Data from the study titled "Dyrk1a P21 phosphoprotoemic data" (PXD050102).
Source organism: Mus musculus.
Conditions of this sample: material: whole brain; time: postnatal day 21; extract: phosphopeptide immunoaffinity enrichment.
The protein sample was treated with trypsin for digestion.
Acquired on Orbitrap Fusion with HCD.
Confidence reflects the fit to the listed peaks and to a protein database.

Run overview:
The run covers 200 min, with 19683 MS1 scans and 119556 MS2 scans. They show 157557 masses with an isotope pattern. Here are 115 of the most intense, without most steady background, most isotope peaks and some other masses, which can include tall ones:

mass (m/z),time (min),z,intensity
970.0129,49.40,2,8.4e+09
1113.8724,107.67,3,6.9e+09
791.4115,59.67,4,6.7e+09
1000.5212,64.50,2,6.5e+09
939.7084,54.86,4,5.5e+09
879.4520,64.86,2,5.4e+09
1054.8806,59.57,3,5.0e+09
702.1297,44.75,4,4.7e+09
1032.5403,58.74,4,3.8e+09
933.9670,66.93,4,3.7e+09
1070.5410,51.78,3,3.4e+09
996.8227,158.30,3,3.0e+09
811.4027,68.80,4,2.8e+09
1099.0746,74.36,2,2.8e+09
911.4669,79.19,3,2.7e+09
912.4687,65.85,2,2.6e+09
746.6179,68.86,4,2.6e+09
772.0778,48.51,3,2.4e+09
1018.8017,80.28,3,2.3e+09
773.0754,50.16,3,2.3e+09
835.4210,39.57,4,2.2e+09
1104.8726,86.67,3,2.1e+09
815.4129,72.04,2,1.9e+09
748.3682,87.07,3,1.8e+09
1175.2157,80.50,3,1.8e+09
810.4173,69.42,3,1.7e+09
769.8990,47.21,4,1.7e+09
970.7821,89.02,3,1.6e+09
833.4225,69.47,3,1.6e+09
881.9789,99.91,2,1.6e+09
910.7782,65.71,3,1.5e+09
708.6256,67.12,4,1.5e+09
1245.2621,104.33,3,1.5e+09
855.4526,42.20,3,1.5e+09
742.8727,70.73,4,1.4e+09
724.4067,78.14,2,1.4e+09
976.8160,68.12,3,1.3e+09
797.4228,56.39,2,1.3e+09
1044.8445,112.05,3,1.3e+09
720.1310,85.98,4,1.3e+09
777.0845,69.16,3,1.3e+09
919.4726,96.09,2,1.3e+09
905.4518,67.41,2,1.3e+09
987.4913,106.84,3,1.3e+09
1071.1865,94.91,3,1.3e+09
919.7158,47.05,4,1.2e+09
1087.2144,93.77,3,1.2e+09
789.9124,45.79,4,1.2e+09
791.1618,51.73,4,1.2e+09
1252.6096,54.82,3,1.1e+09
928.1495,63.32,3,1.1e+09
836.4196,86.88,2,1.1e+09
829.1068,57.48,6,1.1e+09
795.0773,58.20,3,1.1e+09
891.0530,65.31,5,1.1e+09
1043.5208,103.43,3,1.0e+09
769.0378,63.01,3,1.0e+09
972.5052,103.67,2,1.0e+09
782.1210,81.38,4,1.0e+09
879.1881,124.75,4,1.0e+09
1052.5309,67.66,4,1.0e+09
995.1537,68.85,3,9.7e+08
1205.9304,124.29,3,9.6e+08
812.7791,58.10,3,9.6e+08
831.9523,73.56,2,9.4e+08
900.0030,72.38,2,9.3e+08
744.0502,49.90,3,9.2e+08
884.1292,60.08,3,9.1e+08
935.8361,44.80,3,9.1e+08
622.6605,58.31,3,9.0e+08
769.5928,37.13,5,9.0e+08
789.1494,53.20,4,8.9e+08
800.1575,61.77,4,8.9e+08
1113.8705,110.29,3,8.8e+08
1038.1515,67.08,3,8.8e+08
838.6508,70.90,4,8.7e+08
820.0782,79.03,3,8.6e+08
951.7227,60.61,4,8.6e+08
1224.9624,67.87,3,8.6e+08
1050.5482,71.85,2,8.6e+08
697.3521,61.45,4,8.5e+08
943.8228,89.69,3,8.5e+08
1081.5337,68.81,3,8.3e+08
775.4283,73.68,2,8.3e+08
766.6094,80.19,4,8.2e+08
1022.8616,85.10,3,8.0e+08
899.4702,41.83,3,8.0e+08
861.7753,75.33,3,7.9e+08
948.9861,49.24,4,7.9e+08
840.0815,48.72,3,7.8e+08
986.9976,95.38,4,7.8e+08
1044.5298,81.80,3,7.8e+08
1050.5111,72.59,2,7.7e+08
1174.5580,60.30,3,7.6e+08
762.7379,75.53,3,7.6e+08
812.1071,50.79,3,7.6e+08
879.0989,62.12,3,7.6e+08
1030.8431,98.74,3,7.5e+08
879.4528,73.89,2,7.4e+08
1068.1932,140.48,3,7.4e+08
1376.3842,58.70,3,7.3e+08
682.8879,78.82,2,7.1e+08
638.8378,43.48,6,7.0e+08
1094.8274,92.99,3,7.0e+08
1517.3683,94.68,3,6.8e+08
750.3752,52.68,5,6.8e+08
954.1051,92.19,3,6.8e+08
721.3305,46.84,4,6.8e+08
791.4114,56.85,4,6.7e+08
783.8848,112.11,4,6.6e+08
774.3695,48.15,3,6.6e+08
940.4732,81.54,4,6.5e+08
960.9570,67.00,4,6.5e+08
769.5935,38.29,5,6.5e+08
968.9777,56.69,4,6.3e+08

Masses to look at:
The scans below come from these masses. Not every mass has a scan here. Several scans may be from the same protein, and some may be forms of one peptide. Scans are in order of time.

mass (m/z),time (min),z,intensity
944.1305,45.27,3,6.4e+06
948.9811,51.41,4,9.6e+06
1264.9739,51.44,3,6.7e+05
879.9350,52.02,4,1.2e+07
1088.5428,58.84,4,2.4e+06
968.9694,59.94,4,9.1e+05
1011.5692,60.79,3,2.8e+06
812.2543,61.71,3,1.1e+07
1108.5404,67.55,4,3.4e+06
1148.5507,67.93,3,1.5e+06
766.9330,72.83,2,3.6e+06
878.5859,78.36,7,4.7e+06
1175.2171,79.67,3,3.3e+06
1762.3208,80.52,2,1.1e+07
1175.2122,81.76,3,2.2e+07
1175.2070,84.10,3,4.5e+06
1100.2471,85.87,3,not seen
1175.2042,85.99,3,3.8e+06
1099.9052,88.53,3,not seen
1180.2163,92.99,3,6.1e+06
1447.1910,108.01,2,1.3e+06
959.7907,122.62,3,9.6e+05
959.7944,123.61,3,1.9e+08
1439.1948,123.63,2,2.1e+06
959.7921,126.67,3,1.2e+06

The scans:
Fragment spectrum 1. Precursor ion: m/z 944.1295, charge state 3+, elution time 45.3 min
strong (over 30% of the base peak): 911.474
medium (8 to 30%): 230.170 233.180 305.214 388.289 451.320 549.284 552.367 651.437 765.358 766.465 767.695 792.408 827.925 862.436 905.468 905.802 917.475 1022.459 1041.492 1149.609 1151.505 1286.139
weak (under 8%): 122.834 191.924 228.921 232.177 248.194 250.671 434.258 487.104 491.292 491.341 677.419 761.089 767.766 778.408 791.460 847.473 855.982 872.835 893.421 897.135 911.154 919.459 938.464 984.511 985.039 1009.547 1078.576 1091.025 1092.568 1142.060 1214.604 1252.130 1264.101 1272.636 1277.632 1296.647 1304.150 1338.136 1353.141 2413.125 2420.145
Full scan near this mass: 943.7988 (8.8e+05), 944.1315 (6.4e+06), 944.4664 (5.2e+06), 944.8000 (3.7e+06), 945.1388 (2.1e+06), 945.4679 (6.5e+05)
Annotated peaks: 451.320 = y1, 552.367 = y2, 651.437 = y3, 766.465 = y4, 1009.547 = y6, 1091.025 = y13^2+, 434.258 = b1, 549.284 = b2, 765.358 = b4, 893.421 = b5, 1022.459 = b6, 1151.505 = b7, 792.408 = b8^2+, 827.925 = b9^2+, 1078.576 = y7-H3PO4, 1149.609 = y8-H3PO4, 791.460 = y9-H3PO4^2+, 855.982 = y10-H3PO4^2+, 1092.568 = y14-H3PO4^2+, 862.436 = b10-H3PO4^2+, 919.459 = b11-H3PO4^2+, 1041.492 = b13-H3PO4^2+, 911.474 = p-H3PO4^3+, 938.464 = p-NH3^3+, 305.214 = intact tag
Peptide call: [+304.2071]-EDTDQEEK[+304.2071]AS[+79.9663]NEDVTK[+304.2071]
Confidence in the match: 99%

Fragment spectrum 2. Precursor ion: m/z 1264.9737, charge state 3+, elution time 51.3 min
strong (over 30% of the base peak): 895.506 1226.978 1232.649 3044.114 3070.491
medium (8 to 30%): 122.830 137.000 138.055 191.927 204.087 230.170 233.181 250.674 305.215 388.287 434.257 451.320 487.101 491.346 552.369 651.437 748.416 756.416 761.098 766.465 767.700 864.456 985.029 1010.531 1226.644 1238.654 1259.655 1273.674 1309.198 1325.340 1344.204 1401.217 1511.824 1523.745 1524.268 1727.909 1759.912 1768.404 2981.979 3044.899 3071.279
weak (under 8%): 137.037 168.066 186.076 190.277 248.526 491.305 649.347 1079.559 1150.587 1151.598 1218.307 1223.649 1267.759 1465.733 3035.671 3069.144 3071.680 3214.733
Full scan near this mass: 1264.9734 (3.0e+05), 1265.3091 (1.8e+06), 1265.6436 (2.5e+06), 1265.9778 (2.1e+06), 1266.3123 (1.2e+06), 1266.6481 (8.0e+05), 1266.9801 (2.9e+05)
Relative to scan 1, this peptide measures about 962.53 Da heavier. The peaks in common include scan 1's b1, y1, y2, y3 and y4. Moved by the same mass, divided by the ion's charge: that scan's b2 to 1511.824 (b8 here), b4 to 1727.909 (b10 here), b8^2+ to 1273.674 (b14^2+ here), b9^2+ to 1309.198 (b15^2+ here).
Annotated peaks: 451.320 = y1, 552.369 = y2, 651.437 = y3, 766.465 = y4, 895.506 = y5, 434.257 = b1, 649.347 = b3, 748.416 = b4, 1267.759 = b6, 1511.824 = b8, 756.416 = b8^2+, 1727.909 = b10, 864.456 = b10^2+, 1273.674 = b14^2+, 1309.198 = b15^2+, 305.215 = intact tag
Peptide call: [+304.2071]-ETNVSK[+304.2071]EDTDQEEK[+304.2071]AS[+79.9663]NEDVTK[+304.2071]
Confidence in the match: 99%

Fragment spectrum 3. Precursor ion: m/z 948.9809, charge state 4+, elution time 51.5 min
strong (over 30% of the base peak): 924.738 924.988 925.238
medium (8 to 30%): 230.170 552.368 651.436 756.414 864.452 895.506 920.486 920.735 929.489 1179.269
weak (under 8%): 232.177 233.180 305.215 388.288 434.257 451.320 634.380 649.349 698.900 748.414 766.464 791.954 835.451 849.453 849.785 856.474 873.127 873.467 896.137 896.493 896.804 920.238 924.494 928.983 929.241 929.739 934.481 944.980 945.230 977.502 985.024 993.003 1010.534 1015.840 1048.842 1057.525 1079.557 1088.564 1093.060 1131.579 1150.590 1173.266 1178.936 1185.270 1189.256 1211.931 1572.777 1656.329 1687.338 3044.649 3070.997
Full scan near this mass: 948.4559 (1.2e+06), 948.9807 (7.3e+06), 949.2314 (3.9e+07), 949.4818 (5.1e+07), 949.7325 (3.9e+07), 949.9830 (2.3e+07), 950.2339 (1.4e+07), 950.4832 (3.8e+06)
The same neutral mass as scan 2, at another charge and at about the same time. The peaks in common include scan 2's b4, b8^2+, b10^2+, y1, y2, y3, y4 and y5.
Annotated peaks: 451.320 = y1, 552.368 = y2, 651.436 = y3, 766.464 = y4, 895.506 = y5, 1015.840 = y18^3+, 434.257 = b1, 649.349 = b3, 748.414 = b4, 835.451 = b5, 634.380 = b6^2+, 698.900 = b7^2+, 756.414 = b8^2+, 864.452 = b10^2+, 993.003 = b12^2+, 1057.525 = b13^2+, 849.453 = b14^3+, 873.127 = b15^3+, 924.494 = p-H3PO4^4+, 305.215 = intact tag, 849.785 = b14^3+ iso1, 873.467 = b15^3+ iso1
Peptide call: [+304.2071]-ETNVSK[+304.2071]EDTDQEEK[+304.2071]AS[+79.9663]NEDVTK[+304.2071]
Confidence in the match: 99%

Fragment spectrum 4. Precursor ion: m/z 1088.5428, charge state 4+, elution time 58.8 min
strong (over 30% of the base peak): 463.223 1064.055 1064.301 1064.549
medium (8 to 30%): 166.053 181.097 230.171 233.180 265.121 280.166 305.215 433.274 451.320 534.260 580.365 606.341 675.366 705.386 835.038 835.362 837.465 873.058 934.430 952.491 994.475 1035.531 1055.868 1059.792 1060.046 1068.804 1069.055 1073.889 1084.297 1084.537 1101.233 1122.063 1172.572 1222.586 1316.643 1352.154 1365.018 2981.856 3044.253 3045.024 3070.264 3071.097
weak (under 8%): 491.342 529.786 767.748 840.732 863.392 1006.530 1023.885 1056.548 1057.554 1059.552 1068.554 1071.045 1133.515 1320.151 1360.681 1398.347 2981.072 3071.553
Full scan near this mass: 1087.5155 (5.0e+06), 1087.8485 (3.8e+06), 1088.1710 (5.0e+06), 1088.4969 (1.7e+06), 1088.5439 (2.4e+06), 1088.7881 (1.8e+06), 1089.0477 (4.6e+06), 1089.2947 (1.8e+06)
Annotated peaks: 451.320 = y1, 580.365 = y2, 837.465 = y4, 952.491 = y5, 1133.515 = y6, 433.274 = b1, 705.386 = b4, 994.475 = b7, 1222.586 = b9, 1006.530 = b13^2+, 1071.045 = b14^2+, 1035.531 = y6-H3PO4, 1064.055 = p-H3PO4^4+, 1084.297 = p-NH3^4+, 305.215 = intact tag, 1064.301 = p-H3PO4^4+ iso1, 1064.549 = p-H3PO4^4+ iso2
Peptide call: [+304.2071]-QSNASSDVEVEEK[+304.2071]ETNVSK[+304.2071]EDT[+79.9663]DQEEK[+304.2071]
Confidence in the match: 80%
Other candidates: [+304.2071]-QSNASSDVEVEEK[+304.2071]ETNVS[+79.9663]K[+304.2071]EDTDQEEK[+304.2071] 5%
Localization is not certain.

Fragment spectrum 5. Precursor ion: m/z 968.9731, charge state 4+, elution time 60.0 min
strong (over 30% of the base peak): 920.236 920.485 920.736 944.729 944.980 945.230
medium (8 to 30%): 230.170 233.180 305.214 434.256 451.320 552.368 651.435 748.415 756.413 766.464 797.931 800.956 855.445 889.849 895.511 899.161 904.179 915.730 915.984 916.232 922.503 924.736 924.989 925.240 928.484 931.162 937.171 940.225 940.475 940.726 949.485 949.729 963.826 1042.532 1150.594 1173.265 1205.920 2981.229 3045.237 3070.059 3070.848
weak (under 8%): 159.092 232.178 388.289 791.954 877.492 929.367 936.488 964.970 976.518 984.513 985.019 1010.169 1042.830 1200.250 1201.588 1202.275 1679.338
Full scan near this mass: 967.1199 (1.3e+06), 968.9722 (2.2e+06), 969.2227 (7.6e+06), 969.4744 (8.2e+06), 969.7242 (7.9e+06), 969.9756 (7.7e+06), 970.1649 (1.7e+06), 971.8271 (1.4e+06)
Compared with scan 2, this peptide measures about 79.96 Da heavier. Recurring here: scan 2's b1, b4, b8^2+, y1, y2, y3, y4 and y5.
Annotated peaks: 451.320 = y1, 552.368 = y2, 651.435 = y3, 766.464 = y4, 895.511 = y5, 434.256 = b1, 748.415 = b4, 756.413 = b8^2+, 877.492 = y5-H2O, 797.931 = b9-H3PO4^2+, 855.445 = b10-H3PO4^2+, 305.214 = intact tag
Peptide call: [+304.2071]-ETNVSK[+304.2071]EDT[+79.9663]DQEEK[+304.2071]AS[+79.9663]NEDVTK[+304.2071]
Confidence in the match: 90%
Other candidates: [+304.2071]-ETNVS[+79.9663]K[+304.2071]EDTDQEEK[+304.2071]AS[+79.9663]NEDVTK[+304.2071] 10%
Localization is not certain.

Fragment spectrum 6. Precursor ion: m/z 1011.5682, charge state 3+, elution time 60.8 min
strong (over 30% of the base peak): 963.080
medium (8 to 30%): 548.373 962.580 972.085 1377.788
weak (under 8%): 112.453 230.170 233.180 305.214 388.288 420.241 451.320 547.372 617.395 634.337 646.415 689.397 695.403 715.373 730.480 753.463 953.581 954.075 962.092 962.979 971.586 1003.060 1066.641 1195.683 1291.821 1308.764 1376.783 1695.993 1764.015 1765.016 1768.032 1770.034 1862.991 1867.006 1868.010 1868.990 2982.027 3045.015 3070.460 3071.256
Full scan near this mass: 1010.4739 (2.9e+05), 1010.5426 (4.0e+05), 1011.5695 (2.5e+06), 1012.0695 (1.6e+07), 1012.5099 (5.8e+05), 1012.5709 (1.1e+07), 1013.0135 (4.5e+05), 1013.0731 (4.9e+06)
Annotated peaks: 451.320 = y1, 1066.641 = y6, 1195.683 = y7, 1308.764 = y8, 547.372 = y2-NH3, 305.214 = intact tag
Peptide call: [+304.2071]-AGNTAMAAGQDK[+304.2071]LELELM[+15.9949]LK[+304.2071]
Confidence in the match: 85%

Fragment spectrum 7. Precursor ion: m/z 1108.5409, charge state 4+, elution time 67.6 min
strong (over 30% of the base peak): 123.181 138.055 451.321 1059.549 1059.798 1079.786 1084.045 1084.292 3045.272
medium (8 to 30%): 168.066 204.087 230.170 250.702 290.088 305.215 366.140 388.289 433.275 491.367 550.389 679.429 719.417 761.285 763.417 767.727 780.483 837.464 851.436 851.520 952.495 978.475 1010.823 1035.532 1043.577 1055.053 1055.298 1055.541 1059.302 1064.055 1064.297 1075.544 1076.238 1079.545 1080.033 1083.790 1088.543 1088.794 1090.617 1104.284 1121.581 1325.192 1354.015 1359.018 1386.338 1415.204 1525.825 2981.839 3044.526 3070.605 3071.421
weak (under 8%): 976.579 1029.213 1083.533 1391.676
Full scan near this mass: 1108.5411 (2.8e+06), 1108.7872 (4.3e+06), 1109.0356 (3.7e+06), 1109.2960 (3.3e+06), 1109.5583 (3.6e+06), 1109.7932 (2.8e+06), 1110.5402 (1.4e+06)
Annotated peaks: 451.321 = y1, 837.464 = y4, 952.495 = y5, 1010.823 = y17^3+, 433.275 = b1, 1035.532 = y6-H3PO4, 1121.581 = y14-H3PO4^2+, 1075.544 = b8-H3PO4, 1084.045 = p-H3PO4^4+, 1104.284 = p-NH3^4+, 305.215 = intact tag, 1084.292 = p-H3PO4^4+ iso1
Peptide call: [+304.2071]-QSNASS[+79.9663]DVEVEEK[+304.2071]ETNVSK[+304.2071]EDT[+79.9663]DQEEK[+304.2071]
Confidence in the match: 25%
Other candidates: [+304.2071]-QS[+79.9663]NASSDVEVEEK[+304.2071]ETNVSK[+304.2071]EDT[+79.9663]DQEEK[+304.2071] 25%; [+304.2071]-QSNAS[+79.9663]SDVEVEEK[+304.2071]ETNVSK[+304.2071]EDT[+79.9663]DQEEK[+304.2071] 20%
Localization is not certain.

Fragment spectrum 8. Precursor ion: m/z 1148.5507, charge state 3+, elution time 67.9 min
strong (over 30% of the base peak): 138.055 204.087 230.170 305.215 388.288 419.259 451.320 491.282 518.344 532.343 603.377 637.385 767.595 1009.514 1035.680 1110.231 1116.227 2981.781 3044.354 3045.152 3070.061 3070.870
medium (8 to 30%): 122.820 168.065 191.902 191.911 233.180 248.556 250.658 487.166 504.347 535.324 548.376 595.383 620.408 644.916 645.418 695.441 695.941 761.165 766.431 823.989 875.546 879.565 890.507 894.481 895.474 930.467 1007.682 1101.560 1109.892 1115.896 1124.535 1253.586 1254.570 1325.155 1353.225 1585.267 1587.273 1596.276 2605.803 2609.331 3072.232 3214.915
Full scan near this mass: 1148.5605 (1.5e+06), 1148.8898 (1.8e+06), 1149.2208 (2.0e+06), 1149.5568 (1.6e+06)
Annotated peaks: 451.320 = y1, 637.385 = y3, 766.431 = y4, 894.481 = y5, 1009.514 = y6, 1124.535 = y7, 1253.586 = y8, 419.259 = b1, 532.343 = b2, 603.377 = b3, 1035.680 = b4, 518.344 = b4^2+, 595.383 = b6^2+, 644.916 = b7^2+, 695.441 = b8^2+, 890.507 = b12^2+, 823.989 = b11-H2O^2+, 504.347 = a2, 1007.682 = a4, 1115.896 = p-H3PO4^3+, 305.215 = intact tag, 645.418 = b7^2+ iso1, 695.941 = b8^2+ iso1
Peptide call: [+304.2071]-NLAK[+304.2071]PGVTSTSDS[+79.9663]EDEDDQEGEK[+304.2071]
Confidence in the match: 30%
Other candidates: [+304.2071]-NLAK[+304.2071]PGVTSTS[+79.9663]DSEDEDDQEGEK[+304.2071] 30%; [+304.2071]-NLAK[+304.2071]PGVTS[+79.9663]TSDSEDEDDQEGEK[+304.2071] 20%; [+304.2071]-NLAK[+304.2071]PGVTST[+79.9663]SDSEDEDDQEGEK[+304.2071] 15%
Localization is not certain.

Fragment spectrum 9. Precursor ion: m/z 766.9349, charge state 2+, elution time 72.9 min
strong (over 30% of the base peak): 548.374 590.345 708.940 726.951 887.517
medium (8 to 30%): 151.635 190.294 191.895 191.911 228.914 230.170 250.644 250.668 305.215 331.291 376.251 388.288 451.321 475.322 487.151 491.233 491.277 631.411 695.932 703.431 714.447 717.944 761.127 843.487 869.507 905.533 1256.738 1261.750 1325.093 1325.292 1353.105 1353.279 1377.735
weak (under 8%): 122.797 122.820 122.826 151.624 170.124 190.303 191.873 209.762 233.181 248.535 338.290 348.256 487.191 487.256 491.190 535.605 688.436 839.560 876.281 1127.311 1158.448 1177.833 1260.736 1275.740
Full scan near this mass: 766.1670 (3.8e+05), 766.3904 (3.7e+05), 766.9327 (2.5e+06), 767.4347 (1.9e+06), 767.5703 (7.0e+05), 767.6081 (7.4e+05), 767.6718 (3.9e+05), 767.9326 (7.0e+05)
Annotated peaks: 451.321 = y1, 548.374 = y2, 376.251 = b1, 475.322 = b2, 590.345 = b3, 703.431 = b4, 631.411 = y3-H3PO4, 887.517 = b6-H3PO4, 348.256 = a1, 717.944 = p-H3PO4^2+, 305.215 = intact tag
Peptide call: [+304.2071]-AVDITT[+79.9663]PK[+304.2071]
Confidence in the match: 80%

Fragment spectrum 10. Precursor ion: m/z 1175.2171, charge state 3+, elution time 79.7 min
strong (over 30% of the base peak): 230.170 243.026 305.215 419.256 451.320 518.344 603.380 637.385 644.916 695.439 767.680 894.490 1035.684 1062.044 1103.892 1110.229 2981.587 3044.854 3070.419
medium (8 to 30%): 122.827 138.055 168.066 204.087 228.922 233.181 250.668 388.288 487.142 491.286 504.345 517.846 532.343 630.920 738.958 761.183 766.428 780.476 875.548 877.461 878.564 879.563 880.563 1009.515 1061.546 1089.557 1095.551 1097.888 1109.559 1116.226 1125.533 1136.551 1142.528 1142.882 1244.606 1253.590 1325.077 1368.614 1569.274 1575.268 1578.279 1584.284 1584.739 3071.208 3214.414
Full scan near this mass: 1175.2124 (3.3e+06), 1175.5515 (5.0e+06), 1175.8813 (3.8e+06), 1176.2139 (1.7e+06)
Annotated peaks: 451.320 = y1, 637.385 = y3, 766.428 = y4, 894.490 = y5, 1009.515 = y6, 1253.590 = y8, 1368.614 = y9, 419.256 = b1, 532.343 = b2, 603.380 = b3, 1035.684 = b4, 518.344 = b4^2+, 644.916 = b7^2+, 695.439 = b8^2+, 738.958 = b9^2+, 877.461 = y5-NH3, 780.476 = b10-H3PO4^2+, 504.345 = a2, 305.215 = intact tag
Peptide call: [+304.2071]-NLAK[+304.2071]PGVTST[+79.9663]SDS[+79.9663]EDEDDQEGEK[+304.2071]
Confidence in the match: 45%
Other candidates: [+304.2071]-NLAK[+304.2071]PGVTST[+79.9663]S[+79.9663]DSEDEDDQEGEK[+304.2071] 35%; [+304.2071]-NLAK[+304.2071]PGVTS[+79.9663]TSDS[+79.9663]EDEDDQEGEK[+304.2071] 5%; [+304.2071]-NLAK[+304.2071]PGVTSTS[+79.9663]DS[+79.9663]EDEDDQEGEK[+304.2071] 5%
Localization is not certain.

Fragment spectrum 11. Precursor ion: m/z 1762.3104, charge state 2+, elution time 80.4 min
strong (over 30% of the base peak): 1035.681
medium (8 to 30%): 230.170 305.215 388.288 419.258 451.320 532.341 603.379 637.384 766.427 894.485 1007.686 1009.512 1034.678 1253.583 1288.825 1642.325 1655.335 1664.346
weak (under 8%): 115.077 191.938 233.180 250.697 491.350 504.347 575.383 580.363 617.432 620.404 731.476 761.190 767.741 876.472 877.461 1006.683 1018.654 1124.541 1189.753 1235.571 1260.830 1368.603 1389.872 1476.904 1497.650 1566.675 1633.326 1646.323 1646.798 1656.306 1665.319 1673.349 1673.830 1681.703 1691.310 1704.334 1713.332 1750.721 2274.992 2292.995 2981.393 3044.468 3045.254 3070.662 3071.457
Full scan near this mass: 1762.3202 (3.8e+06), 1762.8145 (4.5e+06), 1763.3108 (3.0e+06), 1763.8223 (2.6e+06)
Annotated peaks: 451.320 = y1, 580.363 = y2, 637.384 = y3, 766.427 = y4, 894.485 = y5, 1009.512 = y6, 1124.541 = y7, 1253.583 = y8, 1368.603 = y9, 1497.650 = y10, 419.258 = b1, 532.341 = b2, 603.379 = b3, 1035.681 = b4, 1189.753 = b6, 1288.825 = b7, 1389.872 = b8, 1476.904 = b9, 876.472 = y5-H2O, 877.461 = y5-NH3, 1235.571 = y8-H2O, 1566.675 = y11-H3PO4, 1681.703 = y12-H3PO4, 1018.654 = b4-NH3, 504.347 = a2, 575.383 = a3, 1007.686 = a4, 1260.830 = a7, 1713.332 = p-H3PO4^2+, 617.432 = int LAK[+304.2071], 305.215 = intact tag
Peptide call: [+304.2071]-NLAK[+304.2071]PGVTSTS[+79.9663]DS[+79.9663]EDEDDQEGEK[+304.2071]
Confidence in the match: 60%
Other candidates: [+304.2071]-NLAK[+304.2071]PGVTST[+79.9663]SDS[+79.9663]EDEDDQEGEK[+304.2071] 30%; [+304.2071]-NLAK[+304.2071]PGVTS[+79.9663]TSDS[+79.9663]EDEDDQEGEK[+304.2071] 5%
Localization is not certain.

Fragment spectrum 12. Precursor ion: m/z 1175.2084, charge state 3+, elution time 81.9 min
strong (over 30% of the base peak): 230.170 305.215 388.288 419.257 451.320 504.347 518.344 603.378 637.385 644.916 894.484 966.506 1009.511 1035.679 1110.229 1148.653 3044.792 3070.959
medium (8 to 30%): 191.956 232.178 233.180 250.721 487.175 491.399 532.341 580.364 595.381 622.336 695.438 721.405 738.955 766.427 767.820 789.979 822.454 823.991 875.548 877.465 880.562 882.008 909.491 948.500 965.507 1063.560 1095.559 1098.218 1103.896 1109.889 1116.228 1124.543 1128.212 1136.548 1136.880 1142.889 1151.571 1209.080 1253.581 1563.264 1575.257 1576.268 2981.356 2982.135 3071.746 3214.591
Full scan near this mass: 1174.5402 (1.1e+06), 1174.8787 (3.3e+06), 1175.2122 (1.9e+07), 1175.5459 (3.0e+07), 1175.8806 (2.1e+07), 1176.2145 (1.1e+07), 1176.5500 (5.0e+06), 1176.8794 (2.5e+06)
Annotated peaks: 451.320 = y1, 580.364 = y2, 637.385 = y3, 766.427 = y4, 894.484 = y5, 1009.511 = y6, 1124.543 = y7, 1253.581 = y8, 419.257 = b1, 532.341 = b2, 603.378 = b3, 1035.679 = b4, 518.344 = b4^2+, 595.381 = b6^2+, 644.916 = b7^2+, 695.438 = b8^2+, 738.955 = b9^2+, 877.465 = y5-NH3, 1109.889 = y16-NH3^2+, 823.991 = b11-H3PO4^2+, 1209.080 = b17-H3PO4^2+, 504.347 = a2, 305.215 = intact tag
Peptide call: [+304.2071]-NLAK[+304.2071]PGVTSTS[+79.9663]DS[+79.9663]EDEDDQEGEK[+304.2071]
Confidence in the match: 70%
Other candidates: [+304.2071]-NLAK[+304.2071]PGVTST[+79.9663]SDS[+79.9663]EDEDDQEGEK[+304.2071] 20%
Localization is not certain.

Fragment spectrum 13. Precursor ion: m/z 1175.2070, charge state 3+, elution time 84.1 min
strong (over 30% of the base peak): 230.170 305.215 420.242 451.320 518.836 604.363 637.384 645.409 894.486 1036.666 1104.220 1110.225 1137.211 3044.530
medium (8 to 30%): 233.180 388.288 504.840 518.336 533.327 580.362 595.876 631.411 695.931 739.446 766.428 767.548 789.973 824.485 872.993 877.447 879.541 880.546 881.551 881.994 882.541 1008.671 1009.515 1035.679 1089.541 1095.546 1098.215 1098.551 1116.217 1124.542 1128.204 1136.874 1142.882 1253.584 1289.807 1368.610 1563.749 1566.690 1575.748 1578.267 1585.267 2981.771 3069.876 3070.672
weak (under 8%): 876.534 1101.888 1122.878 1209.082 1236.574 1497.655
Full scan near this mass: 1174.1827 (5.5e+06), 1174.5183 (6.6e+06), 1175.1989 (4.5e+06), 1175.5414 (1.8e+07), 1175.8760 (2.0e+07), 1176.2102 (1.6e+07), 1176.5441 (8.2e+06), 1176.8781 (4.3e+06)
Annotated peaks: 451.320 = y1, 580.362 = y2, 637.384 = y3, 766.428 = y4, 894.486 = y5, 1009.515 = y6, 1124.542 = y7, 1253.584 = y8, 1368.610 = y9, 1497.655 = y10, 1035.679 = b4, 1209.082 = b17-H3PO4^2+, 305.215 = intact tag
Peptide call: [+304.2071]-NLAK[+304.2071]PGVTS[+79.9663]TSDS[+79.9663]EDEDDQEGEK[+304.2071]
Confidence in the match: 25%
Other candidates: [+304.2071]-NLAK[+304.2071]PGVT[+79.9663]STSDS[+79.9663]EDEDDQEGEK[+304.2071] 20%; [+304.2071]-NLAK[+304.2071]PGVTSTS[+79.9663]DS[+79.9663]EDEDDQEGEK[+304.2071] 15%; [+304.2071]-NLAK[+304.2071]PGVTST[+79.9663]SDS[+79.9663]EDEDDQEGEK[+304.2071] 10%
Localization is not certain.

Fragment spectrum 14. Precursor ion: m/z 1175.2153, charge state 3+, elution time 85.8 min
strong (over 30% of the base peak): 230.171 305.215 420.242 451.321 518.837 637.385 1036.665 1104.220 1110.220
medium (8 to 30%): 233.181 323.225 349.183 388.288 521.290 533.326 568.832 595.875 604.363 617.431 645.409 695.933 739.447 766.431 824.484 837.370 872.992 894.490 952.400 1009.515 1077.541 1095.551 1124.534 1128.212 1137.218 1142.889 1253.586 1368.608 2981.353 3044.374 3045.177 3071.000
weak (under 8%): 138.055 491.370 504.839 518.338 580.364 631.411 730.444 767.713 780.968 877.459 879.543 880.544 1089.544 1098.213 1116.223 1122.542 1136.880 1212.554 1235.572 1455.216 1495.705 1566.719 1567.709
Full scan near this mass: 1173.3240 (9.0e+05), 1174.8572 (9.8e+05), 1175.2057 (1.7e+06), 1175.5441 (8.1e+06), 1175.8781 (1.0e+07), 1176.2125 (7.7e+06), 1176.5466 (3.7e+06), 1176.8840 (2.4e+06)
Annotated peaks: 451.321 = y1, 580.364 = y2, 637.385 = y3, 766.431 = y4, 894.490 = y5, 1009.515 = y6, 1124.534 = y7, 1253.586 = y8, 1368.608 = y9, 518.338 = b4^2+, 872.992 = b11^2+, 877.459 = y5-NH3, 1235.572 = y8-H2O, 617.431 = int LAK[+304.2071], 305.215 = intact tag
Peptide call: [+304.2071]-NLAK[+304.2071]PGVTS[+79.9663]TSDS[+79.9663]EDEDDQEGEK[+304.2071]
Confidence in the match: 15%
Other candidates: [+304.2071]-NLAK[+304.2071]PGVTSTS[+79.9663]DS[+79.9663]EDEDDQEGEK[+304.2071] 15%; [+304.2071]-NLAK[+304.2071]PGVTS[+79.9663]TS[+79.9663]DSEDEDDQEGEK[+304.2071] 15%; [+304.2071]-NLAK[+304.2071]PGVT[+79.9663]STSDS[+79.9663]EDEDDQEGEK[+304.2071] 10%
Localization is not certain.

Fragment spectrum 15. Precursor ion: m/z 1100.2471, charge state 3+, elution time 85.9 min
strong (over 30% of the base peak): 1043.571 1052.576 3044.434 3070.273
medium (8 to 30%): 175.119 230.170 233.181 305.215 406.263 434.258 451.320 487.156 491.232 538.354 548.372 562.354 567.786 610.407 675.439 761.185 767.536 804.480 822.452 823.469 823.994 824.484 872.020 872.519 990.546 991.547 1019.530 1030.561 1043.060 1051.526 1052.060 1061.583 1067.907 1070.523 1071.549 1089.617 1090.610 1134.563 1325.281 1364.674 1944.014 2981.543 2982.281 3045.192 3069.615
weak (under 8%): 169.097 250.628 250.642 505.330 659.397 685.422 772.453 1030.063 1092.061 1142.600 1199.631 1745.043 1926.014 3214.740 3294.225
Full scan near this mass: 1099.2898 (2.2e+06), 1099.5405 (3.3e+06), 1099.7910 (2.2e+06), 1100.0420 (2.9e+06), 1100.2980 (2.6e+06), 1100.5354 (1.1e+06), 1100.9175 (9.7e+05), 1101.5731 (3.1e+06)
Annotated peaks: 451.320 = y1, 548.372 = y2, 659.397 = y6^2+, 1134.563 = b8, 1364.674 = b10, 610.407 = y6-H3PO4^2+, 305.215 = intact tag
Peptide call: [+304.2071]-QVDTEEAGMVTAATASNVK[+304.2071]AS[+79.9663]PK[+304.2071] via the M+1 peak
Confidence in the match: 35%
Other candidates: [+304.2071]-QVDTEEAGMVTAATASN[+0.9840]VK[+304.2071]AS[+79.9663]PK[+304.2071] 25%
Either deamidation, or the instrument picked a heavier isotope.

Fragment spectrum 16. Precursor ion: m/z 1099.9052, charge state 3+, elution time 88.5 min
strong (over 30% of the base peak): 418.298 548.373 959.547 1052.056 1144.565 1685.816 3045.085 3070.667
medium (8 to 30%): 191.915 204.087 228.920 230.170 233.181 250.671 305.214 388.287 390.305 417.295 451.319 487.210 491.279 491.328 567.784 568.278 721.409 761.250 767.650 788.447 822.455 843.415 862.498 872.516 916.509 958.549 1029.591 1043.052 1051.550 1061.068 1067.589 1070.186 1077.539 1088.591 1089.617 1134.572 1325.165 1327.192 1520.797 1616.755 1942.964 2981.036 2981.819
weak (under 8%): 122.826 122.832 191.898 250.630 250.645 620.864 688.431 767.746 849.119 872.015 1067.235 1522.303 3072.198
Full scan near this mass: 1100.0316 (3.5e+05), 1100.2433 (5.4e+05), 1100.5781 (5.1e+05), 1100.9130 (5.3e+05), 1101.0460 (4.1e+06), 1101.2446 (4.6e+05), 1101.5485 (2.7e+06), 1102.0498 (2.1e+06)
Annotated peaks: 451.319 = y1, 548.373 = y2, 1077.539 = b7, 1134.572 = b8, 688.431 = y4-H3PO4, 1067.235 = p-H3PO4^3+, 305.214 = intact tag
Peptide call: [+304.2071]-QVDTEEAGMVTAATASNVK[+304.2071]AS[+79.9663]PK[+304.2071]
Confidence in the match: 55%

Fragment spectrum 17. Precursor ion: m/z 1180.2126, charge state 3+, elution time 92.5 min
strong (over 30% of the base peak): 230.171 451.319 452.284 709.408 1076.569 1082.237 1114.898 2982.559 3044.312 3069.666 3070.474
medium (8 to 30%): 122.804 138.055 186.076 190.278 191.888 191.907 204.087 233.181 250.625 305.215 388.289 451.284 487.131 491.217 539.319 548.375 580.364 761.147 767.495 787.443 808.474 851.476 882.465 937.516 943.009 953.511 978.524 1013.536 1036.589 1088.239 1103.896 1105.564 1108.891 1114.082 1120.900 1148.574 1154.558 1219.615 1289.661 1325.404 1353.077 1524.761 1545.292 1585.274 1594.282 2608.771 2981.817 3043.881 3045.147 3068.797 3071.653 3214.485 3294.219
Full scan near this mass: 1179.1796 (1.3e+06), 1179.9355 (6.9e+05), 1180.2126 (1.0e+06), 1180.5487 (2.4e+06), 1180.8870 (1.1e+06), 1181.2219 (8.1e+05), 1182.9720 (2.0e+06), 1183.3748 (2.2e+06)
Annotated peaks: 451.319 = y1, 580.364 = y2, 709.408 = y3, 808.474 = y4, 937.516 = y5, 1036.589 = y6, 452.284 = b1, 539.319 = b2, 882.465 = b5, 953.511 = b6, 787.443 = b9^2+, 851.476 = b10^2+, 943.009 = b12-H3PO4^2+, 978.524 = b13-H3PO4^2+, 305.215 = intact tag
Peptide call: [+304.2071]-FSSQQASTK[+304.2071]QS[+79.9663]NAS[+79.9663]S[+79.9663]DVEVEEK[+304.2071]
Confidence in the match: 95%

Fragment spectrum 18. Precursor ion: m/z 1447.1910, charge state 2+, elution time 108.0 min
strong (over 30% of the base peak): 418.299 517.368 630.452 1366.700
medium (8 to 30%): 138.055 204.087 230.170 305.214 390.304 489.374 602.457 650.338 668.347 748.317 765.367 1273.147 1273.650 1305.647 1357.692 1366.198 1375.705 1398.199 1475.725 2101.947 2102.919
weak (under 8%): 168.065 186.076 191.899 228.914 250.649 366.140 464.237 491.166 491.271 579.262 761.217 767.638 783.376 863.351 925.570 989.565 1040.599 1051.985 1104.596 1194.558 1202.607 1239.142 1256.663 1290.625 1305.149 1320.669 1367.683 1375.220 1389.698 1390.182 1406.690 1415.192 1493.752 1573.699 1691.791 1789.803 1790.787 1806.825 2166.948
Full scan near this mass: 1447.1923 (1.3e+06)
Annotated peaks: 491.166 = y4, 748.317 = y6, 1573.699 = y14, 418.299 = b1, 517.368 = b2, 630.452 = b3, 989.565 = b6, 1104.596 = b7, 1320.669 = b9, 650.338 = y6-H3PO4, 765.367 = y7-H3PO4, 1194.558 = y11-H3PO4, 1475.725 = y14-H3PO4, 1691.791 = y16-H3PO4, 1806.825 = y17-H3PO4, 925.570 = b6-CH4SO, 1040.599 = b7-CH4SO, 1256.663 = b9-CH4SO, 1305.149 = b21-H3PO4^2+, 390.304 = a1, 489.374 = a2, 602.457 = a3, 1398.199 = p-H3PO4^2+, 1415.192 = p-CH4SO^2+, 305.214 = intact tag, 1305.647 = b21-H3PO4^2+ iso1
Peptide call: [+304.2071]-LVLPM[+15.9949]DDSEPALNSLDDTRHS[+79.9663]PA
Confidence in the match: 95%

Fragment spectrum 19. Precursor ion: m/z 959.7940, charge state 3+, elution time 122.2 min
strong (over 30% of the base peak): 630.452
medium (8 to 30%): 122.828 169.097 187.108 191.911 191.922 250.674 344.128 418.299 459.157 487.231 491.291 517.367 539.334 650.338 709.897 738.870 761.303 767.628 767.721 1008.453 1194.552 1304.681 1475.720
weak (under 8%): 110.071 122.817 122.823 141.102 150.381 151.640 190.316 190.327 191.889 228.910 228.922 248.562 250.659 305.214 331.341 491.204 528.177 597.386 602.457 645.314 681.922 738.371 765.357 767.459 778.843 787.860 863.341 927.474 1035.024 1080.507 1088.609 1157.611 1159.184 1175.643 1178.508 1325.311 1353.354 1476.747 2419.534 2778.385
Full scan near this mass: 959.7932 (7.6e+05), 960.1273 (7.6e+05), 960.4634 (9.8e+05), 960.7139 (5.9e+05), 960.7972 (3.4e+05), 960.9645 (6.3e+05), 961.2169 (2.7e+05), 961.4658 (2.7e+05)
Compared with scan 18, the neutral mass is about 16.01 Da lighter. Shared peaks include that scan's b1, b2 and b3. Moved by the same mass: that scan's b7 to 1088.609, b9 to 1304.681.
Annotated peaks: 187.108 = y2, 863.341 = y7, 418.299 = b1, 517.367 = b2, 630.452 = b3, 1088.609 = b7, 1304.681 = b9, 169.097 = y2-H2O, 650.338 = y6-H3PO4, 1080.507 = y10-H3PO4, 1194.552 = y11-H3PO4, 1475.720 = y14-H3PO4, 738.371 = y14-H3PO4^2+, 778.843 = y14-NH3^2+, 1157.611 = b8-H2O, 602.457 = a3, 344.128 = int PMD, 459.157 = int PMDD, 110.071 = imm(H), 305.214 = intact tag, 738.870 = y14-H3PO4^2+ iso1
Peptide call: [+304.2071]-LVLPMDDSEPALNSLDDTRHS[+79.9663]PA
Confidence in the match: 95%

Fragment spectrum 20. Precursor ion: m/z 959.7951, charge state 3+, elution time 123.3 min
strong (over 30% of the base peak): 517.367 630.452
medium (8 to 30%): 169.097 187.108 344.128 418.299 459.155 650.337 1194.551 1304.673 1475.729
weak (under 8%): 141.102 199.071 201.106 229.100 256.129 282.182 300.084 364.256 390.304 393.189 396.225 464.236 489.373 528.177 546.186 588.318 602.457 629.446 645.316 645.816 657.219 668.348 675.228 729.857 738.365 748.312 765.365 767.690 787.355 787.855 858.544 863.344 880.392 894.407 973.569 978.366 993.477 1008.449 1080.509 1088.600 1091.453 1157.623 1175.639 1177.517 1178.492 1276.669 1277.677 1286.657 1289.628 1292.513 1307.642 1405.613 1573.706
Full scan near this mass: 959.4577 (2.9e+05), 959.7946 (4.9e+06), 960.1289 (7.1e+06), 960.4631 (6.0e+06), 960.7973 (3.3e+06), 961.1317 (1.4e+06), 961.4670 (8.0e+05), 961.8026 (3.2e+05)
Same precursor as scan 19. The peaks in common include scan 19's b1, b2, b3, b7, b9, y2 and y7.
Annotated peaks: 187.108 = y2, 748.312 = y6, 863.344 = y7, 978.366 = y8, 1091.453 = y9, 1178.492 = y10, 1405.613 = y12, 1573.706 = y14, 787.355 = y14^2+, 418.299 = b1, 517.367 = b2, 630.452 = b3, 858.544 = b5, 973.569 = b6, 1088.600 = b7, 1175.639 = b8, 1304.673 = b9, 169.097 = y2-H2O, 256.129 = y3-H3PO4, 393.189 = y4-H3PO4, 650.337 = y6-H3PO4, 765.365 = y7-H3PO4, 880.392 = y8-H3PO4, 993.477 = y9-H3PO4, 1080.509 = y10-H3PO4, 1194.551 = y11-H3PO4, 1307.642 = y12-H3PO4, 1475.729 = y14-H3PO4, 738.365 = y14-H3PO4^2+, 1157.623 = b8-H2O, 1286.657 = b9-H2O, 390.304 = a1, 489.373 = a2, 602.457 = a3, 201.106 = int PM-CO, 229.100 = int PM, 282.182 = int PAL, 344.128 = int PMD, 396.225 = int PALN, 459.155 = int PMDD, 546.186 = int PMDDS, 675.228 = int PMDDSE, 787.855 = y14^2+ iso1
Peptide call: [+304.2071]-LVLPMDDSEPALNSLDDTRHS[+79.9663]PA
Confidence in the match: 95%

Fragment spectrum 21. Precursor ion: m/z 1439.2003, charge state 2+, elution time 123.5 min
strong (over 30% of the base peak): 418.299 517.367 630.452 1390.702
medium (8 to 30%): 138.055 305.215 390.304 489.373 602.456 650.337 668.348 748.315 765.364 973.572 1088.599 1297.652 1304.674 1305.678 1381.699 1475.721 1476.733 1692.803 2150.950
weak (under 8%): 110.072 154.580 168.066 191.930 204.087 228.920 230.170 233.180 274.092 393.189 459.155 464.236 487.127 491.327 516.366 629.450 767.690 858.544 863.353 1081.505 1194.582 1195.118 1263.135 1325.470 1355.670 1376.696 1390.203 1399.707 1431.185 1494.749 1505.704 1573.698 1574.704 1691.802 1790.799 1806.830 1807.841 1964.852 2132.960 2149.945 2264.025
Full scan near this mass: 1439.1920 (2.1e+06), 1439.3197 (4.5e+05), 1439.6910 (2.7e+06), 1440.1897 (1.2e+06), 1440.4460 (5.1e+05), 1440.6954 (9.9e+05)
Same neutral mass as scan 20, at another charge and at about the same time. The peaks in common include that scan's b2, b3, b5, b6, b7, b9, y6 and y14.
Annotated peaks: 748.315 = y6, 1573.698 = y14, 418.299 = b1, 517.367 = b2, 630.452 = b3, 858.544 = b5, 973.572 = b6, 1088.599 = b7, 1304.674 = b9, 393.189 = y4-H3PO4, 650.337 = y6-H3PO4, 765.364 = y7-H3PO4, 1475.721 = y14-H3PO4, 1691.802 = y16-H3PO4, 1806.830 = y17-H3PO4, 2149.945 = y20-H3PO4, 390.304 = a1, 489.373 = a2, 602.456 = a3, 1390.203 = p-H3PO4^2+, 459.155 = int PMDD, 110.072 = imm(H), 305.215 = intact tag, 1305.678 = b9 iso1, 1476.733 = y14-H3PO4 iso1, 1574.704 = y14 iso1, 1692.803 = y16-H3PO4 iso1
Peptide call: [+304.2071]-LVLPMDDSEPALNSLDDTRHS[+79.9663]PA
Confidence in the match: 85%
Other candidates: [+304.2071]-LVLPMDDSEPALNSLDDT[+79.9663]RHSPA 5%
Localization is not certain.

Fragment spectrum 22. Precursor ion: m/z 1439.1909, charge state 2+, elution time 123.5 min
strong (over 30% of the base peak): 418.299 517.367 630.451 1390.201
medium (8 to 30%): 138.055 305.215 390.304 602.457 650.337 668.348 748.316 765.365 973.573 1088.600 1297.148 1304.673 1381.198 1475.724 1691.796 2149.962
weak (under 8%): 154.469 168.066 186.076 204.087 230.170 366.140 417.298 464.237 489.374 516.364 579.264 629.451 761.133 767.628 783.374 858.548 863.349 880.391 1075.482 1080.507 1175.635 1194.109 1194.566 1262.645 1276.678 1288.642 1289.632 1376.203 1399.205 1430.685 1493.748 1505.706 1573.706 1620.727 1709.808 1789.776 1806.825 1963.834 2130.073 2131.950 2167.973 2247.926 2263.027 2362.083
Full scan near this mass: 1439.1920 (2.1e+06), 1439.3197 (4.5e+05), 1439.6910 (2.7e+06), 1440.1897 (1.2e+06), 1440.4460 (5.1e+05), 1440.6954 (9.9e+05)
Same neutral mass as scan 20, in a different charge state and at about the same time. Shared peaks include scan 20's b5, b6, b7, b8, b9, y6, y7 and y14.
Annotated peaks: 748.316 = y6, 863.349 = y7, 1573.706 = y14, 1789.776 = y16, 2247.926 = y20, 418.299 = b1, 517.367 = b2, 630.451 = b3, 858.548 = b5, 973.573 = b6, 1088.600 = b7, 1175.635 = b8, 1304.673 = b9, 2130.073 = b17, 1194.109 = b19^2+, 1262.645 = b20^2+, 650.337 = y6-H3PO4, 765.365 = y7-H3PO4, 880.391 = y8-H3PO4, 1080.507 = y10-H3PO4, 1475.724 = y14-H3PO4, 1691.796 = y16-H3PO4, 1806.825 = y17-H3PO4, 2149.962 = y20-H3PO4, 1075.482 = y20-H3PO4^2+, 2263.027 = y21-H3PO4, 2362.083 = y22-H3PO4, 1297.148 = b21-H3PO4^2+, 390.304 = a1, 489.374 = a2, 602.457 = a3, 1276.678 = a9, 1390.201 = p-H3PO4^2+, 1430.685 = p-NH3^2+, 305.215 = intact tag
Peptide call: [+304.2071]-LVLPMDDSEPALNSLDDTRHS[+79.9663]PA
Confidence in the match: 99%

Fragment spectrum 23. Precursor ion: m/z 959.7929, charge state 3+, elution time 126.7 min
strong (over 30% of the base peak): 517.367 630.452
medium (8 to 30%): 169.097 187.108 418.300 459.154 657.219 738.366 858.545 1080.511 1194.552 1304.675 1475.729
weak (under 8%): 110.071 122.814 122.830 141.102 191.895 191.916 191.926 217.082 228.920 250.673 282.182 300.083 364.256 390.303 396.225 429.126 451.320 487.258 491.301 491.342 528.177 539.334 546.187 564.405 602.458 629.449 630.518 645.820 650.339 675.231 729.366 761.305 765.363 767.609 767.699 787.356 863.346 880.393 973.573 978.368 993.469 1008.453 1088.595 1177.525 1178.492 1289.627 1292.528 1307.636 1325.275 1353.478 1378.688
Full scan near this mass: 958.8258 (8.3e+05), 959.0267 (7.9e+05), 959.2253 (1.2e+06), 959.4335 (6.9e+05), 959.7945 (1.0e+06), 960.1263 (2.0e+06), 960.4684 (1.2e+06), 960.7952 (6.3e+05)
The same precursor as scan 19, but 4 min later. Shared peaks include that scan's b1, b2, b3, b7, b9, y2 and y7.
Annotated peaks: 187.108 = y2, 863.346 = y7, 978.368 = y8, 1178.492 = y10, 1292.528 = y11, 787.356 = y14^2+, 418.300 = b1, 517.367 = b2, 630.452 = b3, 858.545 = b5, 973.573 = b6, 1088.595 = b7, 1304.675 = b9, 169.097 = y2-H2O, 650.339 = y6-H3PO4, 765.363 = y7-H3PO4, 880.393 = y8-H3PO4, 993.469 = y9-H3PO4, 1080.511 = y10-H3PO4, 1194.552 = y11-H3PO4, 1307.636 = y12-H3PO4, 1475.729 = y14-H3PO4, 738.366 = y14-H3PO4^2+, 390.303 = a1, 602.458 = a3, 217.082 = int SE, 282.182 = int PAL, 396.225 = int PALN, 459.154 = int PMDD, 546.187 = int PMDDS, 675.231 = int PMDDSE, 110.071 = imm(H)
Peptide call: [+304.2071]-LVLPMDDSEPALNSLDDTRHS[+79.9663]PA
Confidence in the match: 90%
Other candidates: [+304.2071]-LVLPMDDSEPALNSLDDT[+79.9663]RHSPA 5%
Localization is not certain.

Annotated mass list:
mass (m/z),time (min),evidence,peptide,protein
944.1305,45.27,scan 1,[+304.2071]-EDTDQEEK[+304.2071]AS[+79.9663]NEDVTK[+304.2071],Psip1
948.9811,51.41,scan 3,[+304.2071]-ETNVSK[+304.2071]EDTDQEEK[+304.2071]AS[+79.9663]NEDVTK[+304.2071],Psip1
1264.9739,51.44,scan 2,[+304.2071]-ETNVSK[+304.2071]EDTDQEEK[+304.2071]AS[+79.9663]NEDVTK[+304.2071],Psip1
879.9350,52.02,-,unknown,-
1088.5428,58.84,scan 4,[+304.2071]-QSNASSDVEVEEK[+304.2071]ETNVSK[+304.2071]EDT[+79.9663]DQEEK[+304.2071] (site uncertain),Psip1
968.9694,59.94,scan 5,[+304.2071]-ETNVSK[+304.2071]EDT[+79.9663]DQEEK[+304.2071]AS[+79.9663]NEDVTK[+304.2071] (site uncertain),Psip1
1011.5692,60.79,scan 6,[+304.2071]-AGNTAMAAGQDK[+304.2071]LELELM[+15.9949]LK[+304.2071],-
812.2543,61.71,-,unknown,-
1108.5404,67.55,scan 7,[+304.2071]-QSNASS[+79.9663]DVEVEEK[+304.2071]ETNVSK[+304.2071]EDT[+79.9663]DQEEK[+304.2071] (only a guess),"Psip1, if the peptide is right"
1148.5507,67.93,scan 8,[+304.2071]-NLAK[+304.2071]PGVTSTSDS[+79.9663]EDEDDQEGEK[+304.2071] (site uncertain),Psip1
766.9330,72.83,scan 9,[+304.2071]-AVDITT[+79.9663]PK[+304.2071] (uncertain),"Psip1, if the peptide is right"
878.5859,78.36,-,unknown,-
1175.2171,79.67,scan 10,[+304.2071]-NLAK[+304.2071]PGVTST[+79.9663]SDS[+79.9663]EDEDDQEGEK[+304.2071] (site uncertain),Psip1
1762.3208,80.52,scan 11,[+304.2071]-NLAK[+304.2071]PGVTSTS[+79.9663]DS[+79.9663]EDEDDQEGEK[+304.2071] (site uncertain),Psip1
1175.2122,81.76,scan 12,[+304.2071]-NLAK[+304.2071]PGVTSTS[+79.9663]DS[+79.9663]EDEDDQEGEK[+304.2071] (site uncertain),Psip1
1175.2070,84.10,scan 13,[+304.2071]-NLAK[+304.2071]PGVTS[+79.9663]TSDS[+79.9663]EDEDDQEGEK[+304.2071] (only a guess),"Psip1, if the peptide is right"
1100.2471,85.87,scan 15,[+304.2071]-QVDTEEAGMVTAATASNVK[+304.2071]AS[+79.9663]PK[+304.2071] via the M+1 peak (only a guess),"Psip1, if the peptide is right"
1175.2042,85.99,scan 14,[+304.2071]-NLAK[+304.2071]PGVTS[+79.9663]TSDS[+79.9663]EDEDDQEGEK[+304.2071] (only a guess),"Psip1, if the peptide is right"
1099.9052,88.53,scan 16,[+304.2071]-QVDTEEAGMVTAATASNVK[+304.2071]AS[+79.9663]PK[+304.2071] (uncertain),"Psip1, if the peptide is right"
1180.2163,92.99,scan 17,[+304.2071]-FSSQQASTK[+304.2071]QS[+79.9663]NAS[+79.9663]S[+79.9663]DVEVEEK[+304.2071],Psip1
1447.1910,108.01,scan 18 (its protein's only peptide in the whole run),[+304.2071]-LVLPM[+15.9949]DDSEPALNSLDDTRHS[+79.9663]PA,Slc9a6 (rests on one peptide)
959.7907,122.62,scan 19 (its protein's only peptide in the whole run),[+304.2071]-LVLPMDDSEPALNSLDDTRHS[+79.9663]PA,Slc9a6 (rests on one peptide)
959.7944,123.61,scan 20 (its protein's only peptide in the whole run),[+304.2071]-LVLPMDDSEPALNSLDDTRHS[+79.9663]PA,Slc9a6 (rests on one peptide)
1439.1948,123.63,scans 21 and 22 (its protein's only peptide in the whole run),[+304.2071]-LVLPMDDSEPALNSLDDTRHS[+79.9663]PA,Slc9a6 (rests on one peptide)
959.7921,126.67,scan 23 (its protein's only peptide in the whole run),[+304.2071]-LVLPMDDSEPALNSLDDTRHS[+79.9663]PA (site uncertain),Slc9a6 (rests on one peptide)

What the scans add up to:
- Scans 1, 2, 3, 4, 5, 8, 10, 11, 12 and 17: 5 peptides of PC4 and SFRS1-interacting protein (Psip1, Q99JF8). These scans cover residues 92-135 and 262-284 of its 528 residues. Scans 7, 9, 13, 14, 15 and 16 may belong here too.